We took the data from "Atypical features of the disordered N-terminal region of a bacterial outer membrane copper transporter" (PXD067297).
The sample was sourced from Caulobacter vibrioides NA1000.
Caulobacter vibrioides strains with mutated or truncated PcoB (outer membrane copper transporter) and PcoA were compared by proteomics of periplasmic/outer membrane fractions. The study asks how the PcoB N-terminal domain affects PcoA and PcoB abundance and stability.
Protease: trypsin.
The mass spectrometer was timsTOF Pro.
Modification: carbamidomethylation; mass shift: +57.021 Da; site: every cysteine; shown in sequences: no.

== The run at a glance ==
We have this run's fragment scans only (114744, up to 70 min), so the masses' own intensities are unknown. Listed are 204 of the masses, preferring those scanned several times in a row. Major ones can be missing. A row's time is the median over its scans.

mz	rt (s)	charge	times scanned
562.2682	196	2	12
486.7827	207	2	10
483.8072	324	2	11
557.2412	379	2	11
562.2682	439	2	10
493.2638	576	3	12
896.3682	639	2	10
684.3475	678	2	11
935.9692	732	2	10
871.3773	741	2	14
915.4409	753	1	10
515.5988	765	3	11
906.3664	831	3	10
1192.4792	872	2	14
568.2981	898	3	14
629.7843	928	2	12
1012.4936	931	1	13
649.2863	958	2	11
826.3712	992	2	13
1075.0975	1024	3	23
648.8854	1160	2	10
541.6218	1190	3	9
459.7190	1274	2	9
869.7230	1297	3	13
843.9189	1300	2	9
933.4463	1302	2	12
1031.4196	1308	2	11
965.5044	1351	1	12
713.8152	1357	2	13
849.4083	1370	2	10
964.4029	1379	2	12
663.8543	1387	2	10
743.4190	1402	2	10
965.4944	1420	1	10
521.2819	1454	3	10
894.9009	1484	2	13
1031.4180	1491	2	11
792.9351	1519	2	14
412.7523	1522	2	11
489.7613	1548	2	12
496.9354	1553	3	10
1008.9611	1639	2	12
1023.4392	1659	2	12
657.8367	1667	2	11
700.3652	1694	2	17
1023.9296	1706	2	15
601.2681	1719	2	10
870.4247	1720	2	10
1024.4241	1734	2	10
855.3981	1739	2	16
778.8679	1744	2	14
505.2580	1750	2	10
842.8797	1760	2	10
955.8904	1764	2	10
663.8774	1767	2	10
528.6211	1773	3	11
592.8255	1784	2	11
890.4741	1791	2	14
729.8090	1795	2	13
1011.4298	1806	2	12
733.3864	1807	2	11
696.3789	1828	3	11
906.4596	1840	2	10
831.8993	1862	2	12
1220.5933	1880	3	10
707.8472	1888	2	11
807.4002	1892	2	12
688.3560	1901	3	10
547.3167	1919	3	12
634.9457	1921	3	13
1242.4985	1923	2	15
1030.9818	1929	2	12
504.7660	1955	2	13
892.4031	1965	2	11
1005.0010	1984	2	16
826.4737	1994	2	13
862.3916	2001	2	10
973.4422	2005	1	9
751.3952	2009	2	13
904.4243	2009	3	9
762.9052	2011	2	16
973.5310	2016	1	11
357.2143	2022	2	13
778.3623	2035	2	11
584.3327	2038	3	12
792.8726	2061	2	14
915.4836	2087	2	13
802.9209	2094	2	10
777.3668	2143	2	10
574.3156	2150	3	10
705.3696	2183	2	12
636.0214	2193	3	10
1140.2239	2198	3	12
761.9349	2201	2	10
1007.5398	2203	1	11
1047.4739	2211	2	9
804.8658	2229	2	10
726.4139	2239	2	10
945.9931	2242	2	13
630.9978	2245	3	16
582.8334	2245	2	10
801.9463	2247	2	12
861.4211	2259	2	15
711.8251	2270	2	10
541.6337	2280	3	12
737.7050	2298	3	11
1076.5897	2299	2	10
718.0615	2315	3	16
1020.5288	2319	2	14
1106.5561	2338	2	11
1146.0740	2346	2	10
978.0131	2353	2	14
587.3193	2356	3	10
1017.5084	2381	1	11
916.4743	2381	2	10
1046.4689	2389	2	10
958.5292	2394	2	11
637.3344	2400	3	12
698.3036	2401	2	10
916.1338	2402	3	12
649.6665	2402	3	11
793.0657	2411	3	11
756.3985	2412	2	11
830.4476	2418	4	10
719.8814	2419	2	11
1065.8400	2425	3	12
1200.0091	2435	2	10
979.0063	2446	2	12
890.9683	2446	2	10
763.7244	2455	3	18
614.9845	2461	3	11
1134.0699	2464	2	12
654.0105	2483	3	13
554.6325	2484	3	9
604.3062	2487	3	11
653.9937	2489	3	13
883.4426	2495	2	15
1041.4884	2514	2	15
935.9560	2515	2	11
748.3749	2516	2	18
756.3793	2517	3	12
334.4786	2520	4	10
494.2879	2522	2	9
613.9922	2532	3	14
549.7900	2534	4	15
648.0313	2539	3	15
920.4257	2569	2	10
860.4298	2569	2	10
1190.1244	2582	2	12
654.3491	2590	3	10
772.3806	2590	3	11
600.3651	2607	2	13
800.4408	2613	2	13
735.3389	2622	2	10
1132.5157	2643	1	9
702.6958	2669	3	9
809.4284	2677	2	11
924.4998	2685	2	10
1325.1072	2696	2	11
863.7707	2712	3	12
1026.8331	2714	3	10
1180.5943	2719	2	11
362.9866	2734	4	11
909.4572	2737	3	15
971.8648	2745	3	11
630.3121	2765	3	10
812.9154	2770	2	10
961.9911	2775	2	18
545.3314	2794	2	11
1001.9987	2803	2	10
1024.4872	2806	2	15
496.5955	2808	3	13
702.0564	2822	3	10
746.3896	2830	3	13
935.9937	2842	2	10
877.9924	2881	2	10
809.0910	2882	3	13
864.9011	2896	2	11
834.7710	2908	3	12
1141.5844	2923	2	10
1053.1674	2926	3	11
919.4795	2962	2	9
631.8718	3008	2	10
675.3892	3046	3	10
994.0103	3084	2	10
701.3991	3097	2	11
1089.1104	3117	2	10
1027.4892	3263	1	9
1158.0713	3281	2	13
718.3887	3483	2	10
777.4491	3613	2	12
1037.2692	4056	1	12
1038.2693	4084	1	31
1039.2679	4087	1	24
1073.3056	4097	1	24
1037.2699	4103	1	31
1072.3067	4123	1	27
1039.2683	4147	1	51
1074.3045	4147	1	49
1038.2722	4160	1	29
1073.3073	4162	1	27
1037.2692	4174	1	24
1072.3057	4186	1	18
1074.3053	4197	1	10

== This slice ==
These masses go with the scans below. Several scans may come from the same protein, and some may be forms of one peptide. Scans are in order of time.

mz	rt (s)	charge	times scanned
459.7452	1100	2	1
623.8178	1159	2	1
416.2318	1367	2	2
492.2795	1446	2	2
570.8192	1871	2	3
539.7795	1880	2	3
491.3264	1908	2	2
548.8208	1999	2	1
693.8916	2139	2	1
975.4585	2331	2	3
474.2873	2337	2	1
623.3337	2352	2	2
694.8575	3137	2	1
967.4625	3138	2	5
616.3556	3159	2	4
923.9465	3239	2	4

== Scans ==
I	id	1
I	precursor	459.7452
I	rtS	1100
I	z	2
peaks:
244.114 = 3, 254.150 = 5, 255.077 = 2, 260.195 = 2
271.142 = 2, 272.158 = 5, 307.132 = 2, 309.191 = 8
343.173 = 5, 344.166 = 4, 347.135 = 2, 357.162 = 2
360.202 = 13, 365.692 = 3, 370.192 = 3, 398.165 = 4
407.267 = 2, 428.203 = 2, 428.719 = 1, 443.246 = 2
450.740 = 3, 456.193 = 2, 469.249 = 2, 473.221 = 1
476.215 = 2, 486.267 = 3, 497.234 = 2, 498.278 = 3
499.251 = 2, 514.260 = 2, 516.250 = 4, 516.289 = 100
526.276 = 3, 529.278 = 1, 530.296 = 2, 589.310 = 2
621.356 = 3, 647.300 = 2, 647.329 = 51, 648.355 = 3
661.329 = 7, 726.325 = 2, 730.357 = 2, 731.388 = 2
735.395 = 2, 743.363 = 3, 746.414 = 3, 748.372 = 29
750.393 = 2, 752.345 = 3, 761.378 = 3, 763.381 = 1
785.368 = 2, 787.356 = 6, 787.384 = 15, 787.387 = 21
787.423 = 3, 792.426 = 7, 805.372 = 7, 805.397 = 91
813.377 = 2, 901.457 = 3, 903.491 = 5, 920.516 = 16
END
ID: IGTMGVNAR (very strong)
Assigned peaks: 360.202 -> y3+ +NAR, 516.289 -> y5+ +GV, 647.329 -> y6+ +M, 748.372 -> y7+ +T, 805.397 -> y8+ +G, 272.158 -> b3+ +IGT, 343.173 -> y3-NH3+, 730.357 -> y7-H2O+, 365.692 -> y7-H2O++, 787.387 -> y8-H2O+, 254.150 -> b3-H2O+, 450.740 -> precursor-H2O++, 271.142 -> int. GVN, 347.135 -> int. GTMG

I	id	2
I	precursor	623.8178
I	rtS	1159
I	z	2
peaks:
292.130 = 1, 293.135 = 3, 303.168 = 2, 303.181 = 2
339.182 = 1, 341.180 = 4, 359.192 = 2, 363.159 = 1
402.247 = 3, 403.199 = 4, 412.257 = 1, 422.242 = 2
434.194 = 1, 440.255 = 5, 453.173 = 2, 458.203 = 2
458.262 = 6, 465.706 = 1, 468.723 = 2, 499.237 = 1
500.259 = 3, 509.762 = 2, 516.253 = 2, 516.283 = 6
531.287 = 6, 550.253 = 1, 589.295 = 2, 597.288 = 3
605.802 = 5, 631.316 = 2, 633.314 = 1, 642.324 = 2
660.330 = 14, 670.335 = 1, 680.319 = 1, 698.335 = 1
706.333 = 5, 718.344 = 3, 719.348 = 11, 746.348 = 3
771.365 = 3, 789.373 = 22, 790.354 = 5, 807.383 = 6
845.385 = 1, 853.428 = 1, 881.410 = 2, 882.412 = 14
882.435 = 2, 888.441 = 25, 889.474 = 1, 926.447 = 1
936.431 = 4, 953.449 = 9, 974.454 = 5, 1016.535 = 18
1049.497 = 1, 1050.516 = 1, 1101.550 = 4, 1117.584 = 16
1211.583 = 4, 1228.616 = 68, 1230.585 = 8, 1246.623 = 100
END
ID: ETKVEEEVQR (very strong)
Assigned peaks: 303.181 -> y2+ +QR, 402.247 -> y3+ +V, 531.287 -> y4+ +E, 660.330 -> y5+ +E, 789.373 -> y6+ +E, 888.441 -> y7+ +V, 1016.535 -> y8+ +K, 1117.584 -> y9+ +T, 359.192 -> b3+ +ETK, 458.262 -> b4+ +V, 845.385 -> b7+ +EEE, 642.324 -> y5-H2O+, 771.365 -> y6-H2O+, 500.259 -> y8-NH3++, 341.180 -> b3-H2O+, 440.255 -> b4-H2O+, 698.335 -> b6-H2O+, 926.447 -> b8-H2O+, 1246.623 -> precursor+

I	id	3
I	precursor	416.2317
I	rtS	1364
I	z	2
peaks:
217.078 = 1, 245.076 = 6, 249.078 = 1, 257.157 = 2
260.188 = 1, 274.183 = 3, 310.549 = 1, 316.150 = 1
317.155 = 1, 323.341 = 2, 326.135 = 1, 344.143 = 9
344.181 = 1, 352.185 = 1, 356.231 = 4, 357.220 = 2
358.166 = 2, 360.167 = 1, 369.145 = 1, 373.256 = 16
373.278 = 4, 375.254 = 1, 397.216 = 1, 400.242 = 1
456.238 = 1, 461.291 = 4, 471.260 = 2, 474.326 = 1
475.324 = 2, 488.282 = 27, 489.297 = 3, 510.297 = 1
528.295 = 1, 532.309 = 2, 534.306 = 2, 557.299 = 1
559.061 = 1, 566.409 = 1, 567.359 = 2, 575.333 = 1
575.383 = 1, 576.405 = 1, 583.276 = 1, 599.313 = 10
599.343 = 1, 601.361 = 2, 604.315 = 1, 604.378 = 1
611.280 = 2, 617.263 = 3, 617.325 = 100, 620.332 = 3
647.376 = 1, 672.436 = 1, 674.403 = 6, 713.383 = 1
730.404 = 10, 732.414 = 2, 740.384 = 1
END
ID: TLEDVVR (very strong)
Assigned peaks: 373.256 -> y3+ +VVR, 488.282 -> y4+ +D, 617.325 -> y5+ +E, 730.404 -> y6+ +L, 344.181 -> b3+ +TLE, 356.231 -> y3-NH3+, 471.260 -> y4-NH3+, 599.313 -> y5-H2O+, 713.383 -> y6-NH3+, 245.076 -> int. ED, 326.135 -> int. EDV-H2O, 344.143 -> int. EDV

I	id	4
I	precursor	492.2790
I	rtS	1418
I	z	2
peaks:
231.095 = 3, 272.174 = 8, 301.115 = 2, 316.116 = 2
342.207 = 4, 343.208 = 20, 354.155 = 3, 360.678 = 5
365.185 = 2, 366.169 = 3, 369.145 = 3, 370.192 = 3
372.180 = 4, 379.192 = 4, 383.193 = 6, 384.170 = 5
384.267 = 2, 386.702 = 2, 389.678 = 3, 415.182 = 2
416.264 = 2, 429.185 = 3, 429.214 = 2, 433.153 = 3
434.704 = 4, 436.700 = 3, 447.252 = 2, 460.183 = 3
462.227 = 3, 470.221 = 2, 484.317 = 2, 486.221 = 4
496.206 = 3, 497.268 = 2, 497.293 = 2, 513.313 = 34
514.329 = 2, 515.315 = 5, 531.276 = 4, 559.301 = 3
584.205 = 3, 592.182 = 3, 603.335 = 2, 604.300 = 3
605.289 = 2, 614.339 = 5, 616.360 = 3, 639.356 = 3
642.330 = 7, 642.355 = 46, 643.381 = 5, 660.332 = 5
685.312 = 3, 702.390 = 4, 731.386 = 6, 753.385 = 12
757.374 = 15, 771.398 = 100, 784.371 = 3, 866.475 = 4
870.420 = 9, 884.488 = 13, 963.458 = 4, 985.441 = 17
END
ID: VLEEGLPAR (very strong)
Assigned peaks: 343.208 -> y3+ +PAR, 513.313 -> y5+ +GL, 642.355 -> y6+ +E, 771.398 -> y7+ +E, 884.488 -> y8+ +L, 753.385 -> y7-H2O+, 866.475 -> y8-H2O+, 316.116 -> int. EEG

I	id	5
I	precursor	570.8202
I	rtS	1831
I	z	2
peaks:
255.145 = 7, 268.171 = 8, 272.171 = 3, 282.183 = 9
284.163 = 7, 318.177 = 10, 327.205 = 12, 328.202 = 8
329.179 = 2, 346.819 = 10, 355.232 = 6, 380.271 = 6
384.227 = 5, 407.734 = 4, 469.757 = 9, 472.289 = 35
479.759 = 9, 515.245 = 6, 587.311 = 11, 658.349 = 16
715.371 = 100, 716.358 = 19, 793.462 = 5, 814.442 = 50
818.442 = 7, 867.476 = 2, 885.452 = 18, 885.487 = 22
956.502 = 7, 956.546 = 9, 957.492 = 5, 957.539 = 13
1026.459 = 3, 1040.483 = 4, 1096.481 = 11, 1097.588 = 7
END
ID: ALAAVGADLSPR (weak); else AIAAVGADLSPR (weak)
Assigned peaks under the best match: 272.171 -> y2+ +PR, 472.289 -> y4+ +LS, 587.311 -> y5+ +D, 658.349 -> y6+ +A, 715.371 -> y7+ +G, 814.442 -> y8+ +V, 885.487 -> y9+ +A, 956.502 -> y10+ +A, 327.205 -> b4+, 255.145 -> y2-NH3+, 867.476 -> y9-H2O+, 469.757 -> y10-H2O++, 355.232 -> int. LAAV

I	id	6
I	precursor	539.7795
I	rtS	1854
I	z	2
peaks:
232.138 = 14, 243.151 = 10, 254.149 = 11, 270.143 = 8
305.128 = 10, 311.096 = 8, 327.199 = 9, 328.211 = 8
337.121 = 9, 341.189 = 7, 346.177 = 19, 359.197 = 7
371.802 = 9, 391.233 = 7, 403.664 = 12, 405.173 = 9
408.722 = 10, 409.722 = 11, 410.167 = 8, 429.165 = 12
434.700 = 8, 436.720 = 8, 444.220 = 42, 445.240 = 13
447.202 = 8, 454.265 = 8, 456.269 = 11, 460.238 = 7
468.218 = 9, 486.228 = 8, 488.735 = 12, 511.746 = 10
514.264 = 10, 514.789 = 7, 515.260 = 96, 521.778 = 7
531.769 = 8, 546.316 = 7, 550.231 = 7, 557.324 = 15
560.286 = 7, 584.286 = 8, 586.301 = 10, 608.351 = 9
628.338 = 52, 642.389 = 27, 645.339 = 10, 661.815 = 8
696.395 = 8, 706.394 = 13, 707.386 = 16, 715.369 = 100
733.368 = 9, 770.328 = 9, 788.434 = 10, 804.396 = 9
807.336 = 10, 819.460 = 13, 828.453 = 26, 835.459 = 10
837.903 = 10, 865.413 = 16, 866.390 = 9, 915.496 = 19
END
ID: YSLSLAPDGR (very strong)
Assigned peaks: 232.138 -> y2+ +GR, 444.220 -> y4+ +PD, 515.260 -> y5+ +A, 628.338 -> y6+ +L, 715.369 -> y7+ +S, 828.453 -> y8+ +L, 915.496 -> y9+ +S, 346.177 -> b3-H2O+

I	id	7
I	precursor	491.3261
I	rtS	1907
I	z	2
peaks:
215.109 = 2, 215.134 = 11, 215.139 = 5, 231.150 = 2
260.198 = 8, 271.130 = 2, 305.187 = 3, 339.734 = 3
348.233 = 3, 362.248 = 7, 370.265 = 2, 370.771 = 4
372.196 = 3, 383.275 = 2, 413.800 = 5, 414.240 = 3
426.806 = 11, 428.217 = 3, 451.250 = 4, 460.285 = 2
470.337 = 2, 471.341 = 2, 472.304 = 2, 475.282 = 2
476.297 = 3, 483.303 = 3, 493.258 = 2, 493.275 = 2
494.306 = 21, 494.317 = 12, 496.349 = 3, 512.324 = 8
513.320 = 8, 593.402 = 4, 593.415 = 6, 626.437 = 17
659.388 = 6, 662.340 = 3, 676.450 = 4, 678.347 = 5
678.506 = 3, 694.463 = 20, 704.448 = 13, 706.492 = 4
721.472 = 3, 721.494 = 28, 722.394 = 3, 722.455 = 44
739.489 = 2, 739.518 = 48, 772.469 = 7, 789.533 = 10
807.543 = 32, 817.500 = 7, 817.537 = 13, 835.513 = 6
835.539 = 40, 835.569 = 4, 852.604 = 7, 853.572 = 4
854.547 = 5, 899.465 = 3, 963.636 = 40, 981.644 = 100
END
ID: ELLRPLLK (very strong)
Assigned peaks: 260.198 -> y2+ +LK, 470.337 -> y4+ +PL, 626.437 -> y5+ +R, 739.518 -> y6+ +L, 370.265 -> y6++, 852.604 -> y7+ +L, 426.806 -> y7++, 512.324 -> b4+, 305.187 -> b5++ +P, 722.455 -> b6+ +L, 835.539 -> b7+ +L, 835.569 -> y7-NH3+, 494.306 -> b4-H2O+, 704.448 -> b6-H2O+, 817.537 -> b7-H2O+, 215.139 -> a2+, 694.463 -> a6+, 807.543 -> a7+, 981.644 -> precursor+, 383.275 -> int. LLR

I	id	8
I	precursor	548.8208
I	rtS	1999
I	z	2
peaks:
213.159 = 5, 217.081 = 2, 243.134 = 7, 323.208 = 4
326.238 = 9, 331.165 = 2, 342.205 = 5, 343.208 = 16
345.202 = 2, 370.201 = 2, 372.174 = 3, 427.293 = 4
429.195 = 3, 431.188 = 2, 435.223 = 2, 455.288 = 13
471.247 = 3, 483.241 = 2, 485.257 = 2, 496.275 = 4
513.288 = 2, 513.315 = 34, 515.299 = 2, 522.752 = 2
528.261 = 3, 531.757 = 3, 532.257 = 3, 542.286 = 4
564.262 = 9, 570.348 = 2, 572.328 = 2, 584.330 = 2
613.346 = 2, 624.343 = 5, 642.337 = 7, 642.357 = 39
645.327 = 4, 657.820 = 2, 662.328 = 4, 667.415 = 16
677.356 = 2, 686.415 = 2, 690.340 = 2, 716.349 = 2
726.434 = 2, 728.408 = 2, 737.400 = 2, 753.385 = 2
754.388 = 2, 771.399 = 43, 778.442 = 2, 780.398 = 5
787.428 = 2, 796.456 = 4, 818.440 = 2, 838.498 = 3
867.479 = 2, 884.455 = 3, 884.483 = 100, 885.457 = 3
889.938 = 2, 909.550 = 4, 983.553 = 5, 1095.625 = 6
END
Relative to scan 4, the neutral mass is about 113.08 Da heavier. Shared peaks include scan 4's y3+, y5+, y6+, y7+ and y8+.
ID: LVLEEGLPAR (very strong)
Assigned peaks: 343.208 -> y3+ +PAR, 513.315 -> y5+ +GL, 642.357 -> y6+ +E, 771.399 -> y7+ +E, 884.483 -> y8+ +L, 983.553 -> y9+ +V, 213.159 -> b2+ +LV, 455.288 -> b4+ +LE, 584.330 -> b5+ +E, 624.343 -> y6-H2O+, 753.385 -> y7-H2O+, 427.293 -> a4+, 243.134 -> int. LE, 342.205 -> int. VLE, 372.174 -> int. LEE, 429.195 -> int. LEEG, 471.247 -> int. VLEE

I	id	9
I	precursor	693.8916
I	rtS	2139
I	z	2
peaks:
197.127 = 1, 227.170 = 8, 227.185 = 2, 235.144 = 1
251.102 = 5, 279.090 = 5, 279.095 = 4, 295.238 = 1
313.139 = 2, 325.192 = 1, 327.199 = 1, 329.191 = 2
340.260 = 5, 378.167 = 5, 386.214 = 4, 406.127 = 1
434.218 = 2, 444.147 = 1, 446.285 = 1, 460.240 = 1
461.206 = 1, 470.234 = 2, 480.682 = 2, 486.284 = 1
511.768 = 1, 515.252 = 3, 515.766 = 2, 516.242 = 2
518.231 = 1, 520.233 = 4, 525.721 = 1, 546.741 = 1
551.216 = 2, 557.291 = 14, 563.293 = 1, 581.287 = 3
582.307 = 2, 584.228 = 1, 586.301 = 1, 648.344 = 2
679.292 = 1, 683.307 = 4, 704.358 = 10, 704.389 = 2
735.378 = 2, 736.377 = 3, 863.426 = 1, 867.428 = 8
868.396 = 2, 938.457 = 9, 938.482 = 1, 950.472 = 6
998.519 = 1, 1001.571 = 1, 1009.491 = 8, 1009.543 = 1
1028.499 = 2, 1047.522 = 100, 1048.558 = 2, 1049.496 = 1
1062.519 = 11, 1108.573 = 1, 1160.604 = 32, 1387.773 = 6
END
ID: LLIPSQSYVGPGR (very strong)
Assigned peaks: 329.191 -> y3+ +PGR, 386.214 -> y4+ +G, 648.344 -> y6+ +YV, 735.378 -> y7+ +S, 863.426 -> y8+ +Q, 950.472 -> y9+ +S, 1047.522 -> y10+ +P, 1160.604 -> y11+ +I, 340.260 -> b3+ +LLI, 1001.571 -> b9+, 515.252 -> y10-H2O++, 251.102 -> int. SY
Further peaks fit a co-eluting peptide: DYVAAYFPPESK, 2+, precursor 693.83. Ions: 279.095 -> b2+, 378.167 -> b3+, 460.240 -> y4+, 557.291 -> y5+, 683.307 -> b6+, 704.358 -> y6+, 867.428 -> y7+, 938.457 -> y8+, 1009.491 -> y9+, 1108.573 -> y10+

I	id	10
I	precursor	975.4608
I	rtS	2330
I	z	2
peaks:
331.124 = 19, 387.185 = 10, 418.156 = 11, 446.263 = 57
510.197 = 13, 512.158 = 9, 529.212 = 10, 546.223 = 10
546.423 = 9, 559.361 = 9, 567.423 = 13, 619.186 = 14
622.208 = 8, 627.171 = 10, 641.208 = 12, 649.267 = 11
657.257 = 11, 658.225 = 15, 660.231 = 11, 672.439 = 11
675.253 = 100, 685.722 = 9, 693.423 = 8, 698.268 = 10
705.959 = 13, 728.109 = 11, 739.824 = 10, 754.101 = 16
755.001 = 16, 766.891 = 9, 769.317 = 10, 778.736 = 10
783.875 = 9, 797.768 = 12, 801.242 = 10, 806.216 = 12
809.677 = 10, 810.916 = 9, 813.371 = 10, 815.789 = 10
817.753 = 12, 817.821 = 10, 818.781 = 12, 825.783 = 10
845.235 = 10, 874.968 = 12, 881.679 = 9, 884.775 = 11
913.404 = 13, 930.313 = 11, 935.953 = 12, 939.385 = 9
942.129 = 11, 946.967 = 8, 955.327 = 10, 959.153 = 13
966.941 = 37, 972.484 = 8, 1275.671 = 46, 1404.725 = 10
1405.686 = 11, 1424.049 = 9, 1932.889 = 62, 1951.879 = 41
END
ID: SDQSQEPTM(+15.99)EEILASIR (strong)
Assigned peaks: 559.361 -> y5+, 672.439 -> y6+ +I, 1275.671 -> y11+, 1404.725 -> y12+ +E, 766.891 -> y13++ +Q, 331.124 -> b3+ +SDQ, 418.156 -> b4+ +S, 546.223 -> b5+ +Q, 675.253 -> b6+ +E, 657.257 -> b6-H2O+, 658.225 -> b6-NH3+, 966.941 -> precursor-NH3++

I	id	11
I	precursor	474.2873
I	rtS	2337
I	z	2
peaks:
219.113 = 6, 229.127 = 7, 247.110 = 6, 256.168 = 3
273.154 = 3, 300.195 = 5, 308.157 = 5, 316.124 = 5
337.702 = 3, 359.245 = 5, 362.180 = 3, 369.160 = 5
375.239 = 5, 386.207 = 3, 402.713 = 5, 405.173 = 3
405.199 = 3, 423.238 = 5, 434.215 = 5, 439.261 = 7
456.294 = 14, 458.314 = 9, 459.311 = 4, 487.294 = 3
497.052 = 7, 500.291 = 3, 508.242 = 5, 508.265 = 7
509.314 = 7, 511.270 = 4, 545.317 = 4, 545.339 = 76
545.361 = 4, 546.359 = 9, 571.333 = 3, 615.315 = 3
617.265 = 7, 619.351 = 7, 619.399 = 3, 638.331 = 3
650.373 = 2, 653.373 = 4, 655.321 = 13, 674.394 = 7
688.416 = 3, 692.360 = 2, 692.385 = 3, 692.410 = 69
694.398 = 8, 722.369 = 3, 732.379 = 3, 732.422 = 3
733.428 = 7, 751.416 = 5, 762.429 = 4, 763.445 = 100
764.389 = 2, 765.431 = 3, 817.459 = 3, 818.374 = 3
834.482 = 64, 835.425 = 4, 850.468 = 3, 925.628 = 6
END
ID: LAAFSVLAR (very strong)
Assigned peaks: 359.245 -> y3+ +LAR, 458.314 -> y4+ +V, 545.339 -> y5+ +S, 692.410 -> y6+ +F, 763.445 -> y7+ +A, 834.482 -> y8+ +A, 256.168 -> b3+ +LAA, 229.127 -> y2-NH3+, 674.394 -> y6-H2O+, 337.702 -> y6-H2O++, 817.459 -> y8-NH3+, 571.333 -> b6-H2O+, 219.113 -> int. AF

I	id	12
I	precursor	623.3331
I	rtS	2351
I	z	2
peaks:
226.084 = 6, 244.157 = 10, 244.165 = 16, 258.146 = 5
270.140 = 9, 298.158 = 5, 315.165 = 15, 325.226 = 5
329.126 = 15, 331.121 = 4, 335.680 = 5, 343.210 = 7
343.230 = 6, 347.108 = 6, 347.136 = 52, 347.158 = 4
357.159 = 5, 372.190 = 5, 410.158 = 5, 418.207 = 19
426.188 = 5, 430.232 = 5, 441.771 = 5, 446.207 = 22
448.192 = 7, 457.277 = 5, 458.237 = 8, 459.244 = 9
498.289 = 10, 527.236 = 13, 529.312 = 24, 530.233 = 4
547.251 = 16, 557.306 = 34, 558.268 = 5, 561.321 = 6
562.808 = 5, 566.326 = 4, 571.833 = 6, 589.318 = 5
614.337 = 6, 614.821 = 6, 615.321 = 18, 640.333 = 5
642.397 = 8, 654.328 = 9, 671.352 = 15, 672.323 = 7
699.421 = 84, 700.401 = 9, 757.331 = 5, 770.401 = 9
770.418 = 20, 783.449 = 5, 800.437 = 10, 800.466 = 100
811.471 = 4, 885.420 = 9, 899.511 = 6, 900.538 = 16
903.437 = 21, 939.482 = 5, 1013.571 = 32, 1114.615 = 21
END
ID: MTNVTGIWVPK (very strong)
Assigned peaks: 244.165 -> y2+ +PK, 343.230 -> y3+ +V, 529.312 -> y4+ +W, 642.397 -> y5+ +I, 699.421 -> y6+ +G, 800.466 -> y7+ +T, 1013.571 -> y9+ +NV, 1114.615 -> y10+ +T, 347.136 -> b3+ +MTN, 446.207 -> b4+ +V, 547.251 -> b5+ +T, 903.437 -> b8+ +GIW, 783.449 -> y7-NH3+, 498.289 -> y9-H2O++, 329.126 -> b3-H2O+, 530.233 -> b5-NH3+, 885.420 -> b8-H2O+, 614.337 -> precursor-H2O++, 614.821 -> precursor-NH3++, 258.146 -> int. VTG, 315.165 -> int. TNV, 458.237 -> int. TGIW

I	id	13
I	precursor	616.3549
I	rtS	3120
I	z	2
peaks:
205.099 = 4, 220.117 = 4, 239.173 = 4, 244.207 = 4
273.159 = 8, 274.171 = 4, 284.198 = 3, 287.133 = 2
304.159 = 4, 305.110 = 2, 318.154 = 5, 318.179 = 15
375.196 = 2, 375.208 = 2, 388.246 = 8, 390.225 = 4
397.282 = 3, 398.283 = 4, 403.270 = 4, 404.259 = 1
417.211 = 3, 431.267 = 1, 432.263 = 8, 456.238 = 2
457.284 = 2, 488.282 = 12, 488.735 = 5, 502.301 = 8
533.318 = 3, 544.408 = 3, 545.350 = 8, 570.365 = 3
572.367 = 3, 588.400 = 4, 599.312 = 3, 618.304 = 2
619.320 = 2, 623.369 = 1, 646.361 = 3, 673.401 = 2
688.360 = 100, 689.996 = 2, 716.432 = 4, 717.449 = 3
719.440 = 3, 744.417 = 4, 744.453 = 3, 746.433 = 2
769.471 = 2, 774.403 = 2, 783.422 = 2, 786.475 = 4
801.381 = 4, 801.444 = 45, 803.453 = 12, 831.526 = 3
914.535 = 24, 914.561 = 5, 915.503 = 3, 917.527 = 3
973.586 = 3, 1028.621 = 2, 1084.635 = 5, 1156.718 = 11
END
ID: FGLLLAEIAER (very strong)
Assigned peaks: 304.159 -> y2+ +ER, 375.196 -> y3+ +A, 488.282 -> y4+ +I, 688.360 -> y6+ +AE, 801.444 -> y7+ +L, 914.535 -> y8+ +L, 1084.635 -> y10+ +GL, 205.099 -> b2+ +FG, 318.179 -> b3+ +L, 431.267 -> b4+ +L, 744.417 -> b7+ +LAE, 287.133 -> y2-NH3+, 599.312 -> y5-H2O+, 783.422 -> y7-H2O+, 403.270 -> a4+, 716.432 -> a7+, 284.198 -> int. GLL, 397.282 -> int. GLLL

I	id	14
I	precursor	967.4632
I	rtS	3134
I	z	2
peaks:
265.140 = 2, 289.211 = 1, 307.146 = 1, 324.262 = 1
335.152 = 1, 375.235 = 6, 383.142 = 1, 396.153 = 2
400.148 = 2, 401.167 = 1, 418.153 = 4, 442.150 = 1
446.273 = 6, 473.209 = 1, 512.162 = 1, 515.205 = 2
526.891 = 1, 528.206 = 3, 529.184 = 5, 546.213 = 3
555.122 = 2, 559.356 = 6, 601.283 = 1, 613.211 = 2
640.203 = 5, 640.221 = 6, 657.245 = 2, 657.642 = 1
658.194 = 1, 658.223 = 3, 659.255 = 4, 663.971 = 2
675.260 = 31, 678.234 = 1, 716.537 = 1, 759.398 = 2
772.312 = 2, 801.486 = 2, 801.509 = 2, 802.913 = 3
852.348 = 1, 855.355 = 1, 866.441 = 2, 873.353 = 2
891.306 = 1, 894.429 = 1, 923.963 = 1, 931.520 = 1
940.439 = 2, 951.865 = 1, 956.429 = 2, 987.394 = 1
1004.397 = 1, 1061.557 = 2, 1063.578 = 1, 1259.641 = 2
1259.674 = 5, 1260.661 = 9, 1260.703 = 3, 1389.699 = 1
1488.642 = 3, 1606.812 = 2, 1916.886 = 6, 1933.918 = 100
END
Compared with scan 10, the neutral mass is about 16.00 Da lighter. Recurring here: scan 10's b4+, b5+, b6+ and y5+. Moved by the same mass: that scan's y11+ to 1259.674.
ID: SDQSQEPTMEEILASIR (very strong)
Assigned peaks: 375.235 -> y3+ +SIR, 446.273 -> y4+ +A, 559.356 -> y5+ +L, 801.486 -> y7+ +EI, 1061.557 -> y9+ +ME, 1259.674 -> y11+ +PT, 866.441 -> y15++, 923.963 -> y16++ +D, 418.153 -> b4+, 546.213 -> b5+ +Q, 675.260 -> b6+ +E, 772.312 -> b7+ +P, 873.353 -> b8+ +T, 1004.397 -> b9+ +M, 1488.642 -> b13+, 400.148 -> b4-H2O+, 528.206 -> b5-H2O+, 529.184 -> b5-NH3+, 657.245 -> b6-H2O+, 658.223 -> b6-NH3+, 855.355 -> b8-H2O+, 1933.918 -> precursor+

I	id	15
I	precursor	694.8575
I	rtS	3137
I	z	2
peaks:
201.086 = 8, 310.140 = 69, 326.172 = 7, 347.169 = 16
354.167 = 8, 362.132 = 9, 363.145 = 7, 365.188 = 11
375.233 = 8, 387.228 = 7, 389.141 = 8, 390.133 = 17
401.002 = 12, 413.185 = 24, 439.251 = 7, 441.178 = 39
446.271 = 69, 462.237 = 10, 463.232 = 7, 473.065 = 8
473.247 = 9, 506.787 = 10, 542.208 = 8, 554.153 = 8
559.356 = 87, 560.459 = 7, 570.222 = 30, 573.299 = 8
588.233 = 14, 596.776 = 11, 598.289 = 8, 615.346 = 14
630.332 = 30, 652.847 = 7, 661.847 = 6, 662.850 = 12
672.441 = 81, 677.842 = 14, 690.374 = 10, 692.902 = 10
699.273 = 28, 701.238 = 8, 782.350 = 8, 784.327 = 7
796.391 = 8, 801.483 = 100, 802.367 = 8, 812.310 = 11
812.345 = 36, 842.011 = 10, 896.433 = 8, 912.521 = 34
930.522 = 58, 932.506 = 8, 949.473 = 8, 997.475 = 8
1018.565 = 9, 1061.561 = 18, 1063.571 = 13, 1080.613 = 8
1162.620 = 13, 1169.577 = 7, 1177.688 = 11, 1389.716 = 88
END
Relative to scan 14, the neutral mass is about 545.21 Da lighter. Shared peaks include scan 14's y3+, y4+, y5+, y7+ and y9+.
ID: EPTMEEILASIR (very strong)
Assigned peaks: 375.233 -> y3+ +SIR, 446.271 -> y4+ +A, 559.356 -> y5+ +L, 672.441 -> y6+ +I, 801.483 -> y7+ +E, 930.522 -> y8+ +E, 1061.561 -> y9+ +M, 1162.620 -> y10+ +T, 630.332 -> y11++ +P, 588.233 -> b5+, 912.521 -> y8-H2O+, 573.299 -> y10-NH3++, 310.140 -> b3-H2O+, 441.178 -> b4-H2O+, 570.222 -> b5-H2O+, 699.273 -> b6-H2O+, 812.345 -> b7-H2O+, 390.133 -> int. MEE

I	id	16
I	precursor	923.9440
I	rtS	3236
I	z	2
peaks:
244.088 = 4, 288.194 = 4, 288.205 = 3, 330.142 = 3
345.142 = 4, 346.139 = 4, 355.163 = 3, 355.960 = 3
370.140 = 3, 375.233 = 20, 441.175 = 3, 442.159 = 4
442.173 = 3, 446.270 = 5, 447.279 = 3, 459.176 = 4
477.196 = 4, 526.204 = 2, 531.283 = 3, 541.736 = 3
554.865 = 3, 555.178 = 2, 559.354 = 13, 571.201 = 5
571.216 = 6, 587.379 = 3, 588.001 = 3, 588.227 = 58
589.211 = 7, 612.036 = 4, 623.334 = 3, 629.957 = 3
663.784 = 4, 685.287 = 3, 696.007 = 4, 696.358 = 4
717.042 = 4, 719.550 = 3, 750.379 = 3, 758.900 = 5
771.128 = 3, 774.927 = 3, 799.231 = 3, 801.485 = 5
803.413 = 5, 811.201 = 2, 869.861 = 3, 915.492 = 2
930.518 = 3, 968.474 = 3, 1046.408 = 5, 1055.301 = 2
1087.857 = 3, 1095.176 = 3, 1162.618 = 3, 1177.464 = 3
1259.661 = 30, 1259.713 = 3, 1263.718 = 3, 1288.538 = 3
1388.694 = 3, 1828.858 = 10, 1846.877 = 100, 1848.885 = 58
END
Against scan 14, the neutral mass is about 87.04 Da lighter. Shared peaks include that scan's y3+, y4+, y5+, y7+ and y11+. Moved by the same mass: that scan's b5+ to 459.176 (b4+ here), b6+ to 588.227 (b5+ here), b7+ to 685.287 (b6+ here).
ID: DQSQEPTMEEILASIR (very strong)
Assigned peaks: 288.205 -> y2+ +IR, 375.233 -> y3+ +S, 446.270 -> y4+ +A, 559.354 -> y5+ +L, 801.485 -> y7+ +EI, 930.518 -> y8+ +E, 531.283 -> y9++ +M, 1162.618 -> y10+ +T, 1259.661 -> y11+ +P, 1388.694 -> y12+ +E, 758.900 -> y13++ +Q, 459.176 -> b4+, 588.227 -> b5+ +E, 685.287 -> b6+ +P, 1046.408 -> b9+ +TME, 1288.538 -> b11+ +EI, 750.379 -> y13-NH3++, 441.175 -> b4-H2O+, 442.159 -> b4-NH3+, 571.201 -> b5-NH3+, 1846.877 -> precursor+, 345.142 -> int. SQE, 355.163 -> int. QEP

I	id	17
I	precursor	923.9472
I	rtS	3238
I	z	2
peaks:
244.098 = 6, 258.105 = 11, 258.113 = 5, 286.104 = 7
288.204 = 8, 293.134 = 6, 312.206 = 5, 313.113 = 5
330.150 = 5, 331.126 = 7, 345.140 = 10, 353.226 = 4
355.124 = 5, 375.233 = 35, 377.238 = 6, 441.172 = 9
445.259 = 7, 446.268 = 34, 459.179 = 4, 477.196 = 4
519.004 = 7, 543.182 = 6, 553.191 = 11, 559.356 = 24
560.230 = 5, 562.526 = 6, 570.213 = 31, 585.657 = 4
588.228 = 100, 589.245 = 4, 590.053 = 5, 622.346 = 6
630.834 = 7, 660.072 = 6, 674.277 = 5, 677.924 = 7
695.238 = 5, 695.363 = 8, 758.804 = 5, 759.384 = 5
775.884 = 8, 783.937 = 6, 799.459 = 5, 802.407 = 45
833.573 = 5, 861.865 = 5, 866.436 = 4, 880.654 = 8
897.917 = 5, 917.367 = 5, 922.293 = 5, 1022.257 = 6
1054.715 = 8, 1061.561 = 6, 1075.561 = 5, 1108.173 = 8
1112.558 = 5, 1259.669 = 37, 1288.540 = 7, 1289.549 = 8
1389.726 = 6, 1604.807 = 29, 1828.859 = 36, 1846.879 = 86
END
The same precursor as scan 16 and at about the same time. Recurring here: scan 16's b4+, b5+, b11+, y2+, y3+, y4+, y5+ and y11+.
ID: DQSQEPTMEEILASIR (very strong)
Assigned peaks: 288.204 -> y2+ +IR, 375.233 -> y3+ +S, 446.268 -> y4+ +A, 559.356 -> y5+ +L, 1061.561 -> y9+, 1259.669 -> y11+ +PT, 802.407 -> y14++ +SQE, 866.436 -> y15++ +Q, 331.126 -> b3+ +DQS, 459.179 -> b4+ +Q, 588.228 -> b5+ +E, 917.367 -> b8+ +PTM, 1288.540 -> b11+ +EEI, 313.113 -> b3-H2O+, 441.172 -> b4-H2O+, 570.213 -> b5-H2O+, 560.230 -> a5+, 1846.879 -> precursor+, 330.150 -> int. PTM, 345.140 -> int. SQE, 1289.549 -> b11+ isotope

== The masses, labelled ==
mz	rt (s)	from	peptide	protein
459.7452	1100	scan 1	IGTMGVNAR	Serine-pyruvate aminotransferase (A0A0H3CB84)
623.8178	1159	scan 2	ETKVEEEVQR	popZ
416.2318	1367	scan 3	TLEDVVR	popZ
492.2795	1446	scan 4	VLEEGLPAR	Serine-pyruvate aminotransferase (A0A0H3CB84)
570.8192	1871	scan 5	ALAAVGADLSPR (I or L uncertain)	Uncharacterized protein (A0A0H3C3P2)
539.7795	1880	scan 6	YSLSLAPDGR	Uncharacterized protein (A0A0H3C3P2)
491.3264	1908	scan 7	ELLRPLLK	popZ
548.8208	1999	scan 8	LVLEEGLPAR	Serine-pyruvate aminotransferase (A0A0H3CB84)
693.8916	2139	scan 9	LLIPSQSYVGPGR	Uncharacterized protein (A0A0H3C3P2)
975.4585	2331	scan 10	SDQSQEPTM(+15.99)EEILASIR	popZ
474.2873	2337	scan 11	LAAFSVLAR	Uncharacterized protein (A0A0H3C3P2)
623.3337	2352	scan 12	MTNVTGIWVPK	Serine-pyruvate aminotransferase (A0A0H3CB84)
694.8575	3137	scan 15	EPTMEEILASIR	popZ
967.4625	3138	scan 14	SDQSQEPTMEEILASIR	popZ
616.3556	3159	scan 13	FGLLLAEIAER	Serine-pyruvate aminotransferase (A0A0H3CB84)
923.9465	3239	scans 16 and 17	DQSQEPTMEEILASIR	popZ

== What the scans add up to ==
- Scans 1, 4, 8, 12 and 13: 5 peptides of Serine-pyruvate aminotransferase (CCNA_02687, A0A0H3CB84). These scans cover residues 117-127, 300-309, 339-349 and 382-390 of its 426 residues.
- Scans 2, 3, 7, 10, 14, 15, 16 and 17: 6 peptides of Pole-organizing protein popZ (popZ, A0A0H3C7Y4). These scans cover residues 2-18, 135-149 and 161-170 of its 177 residues.
- Scans 5, 6, 9 and 11: 4 peptides of Uncharacterized protein (CCNA_00420, A0A0H3C3P2). These scans cover residues 45-54, 67-79 and 84-104 of its 183 residues.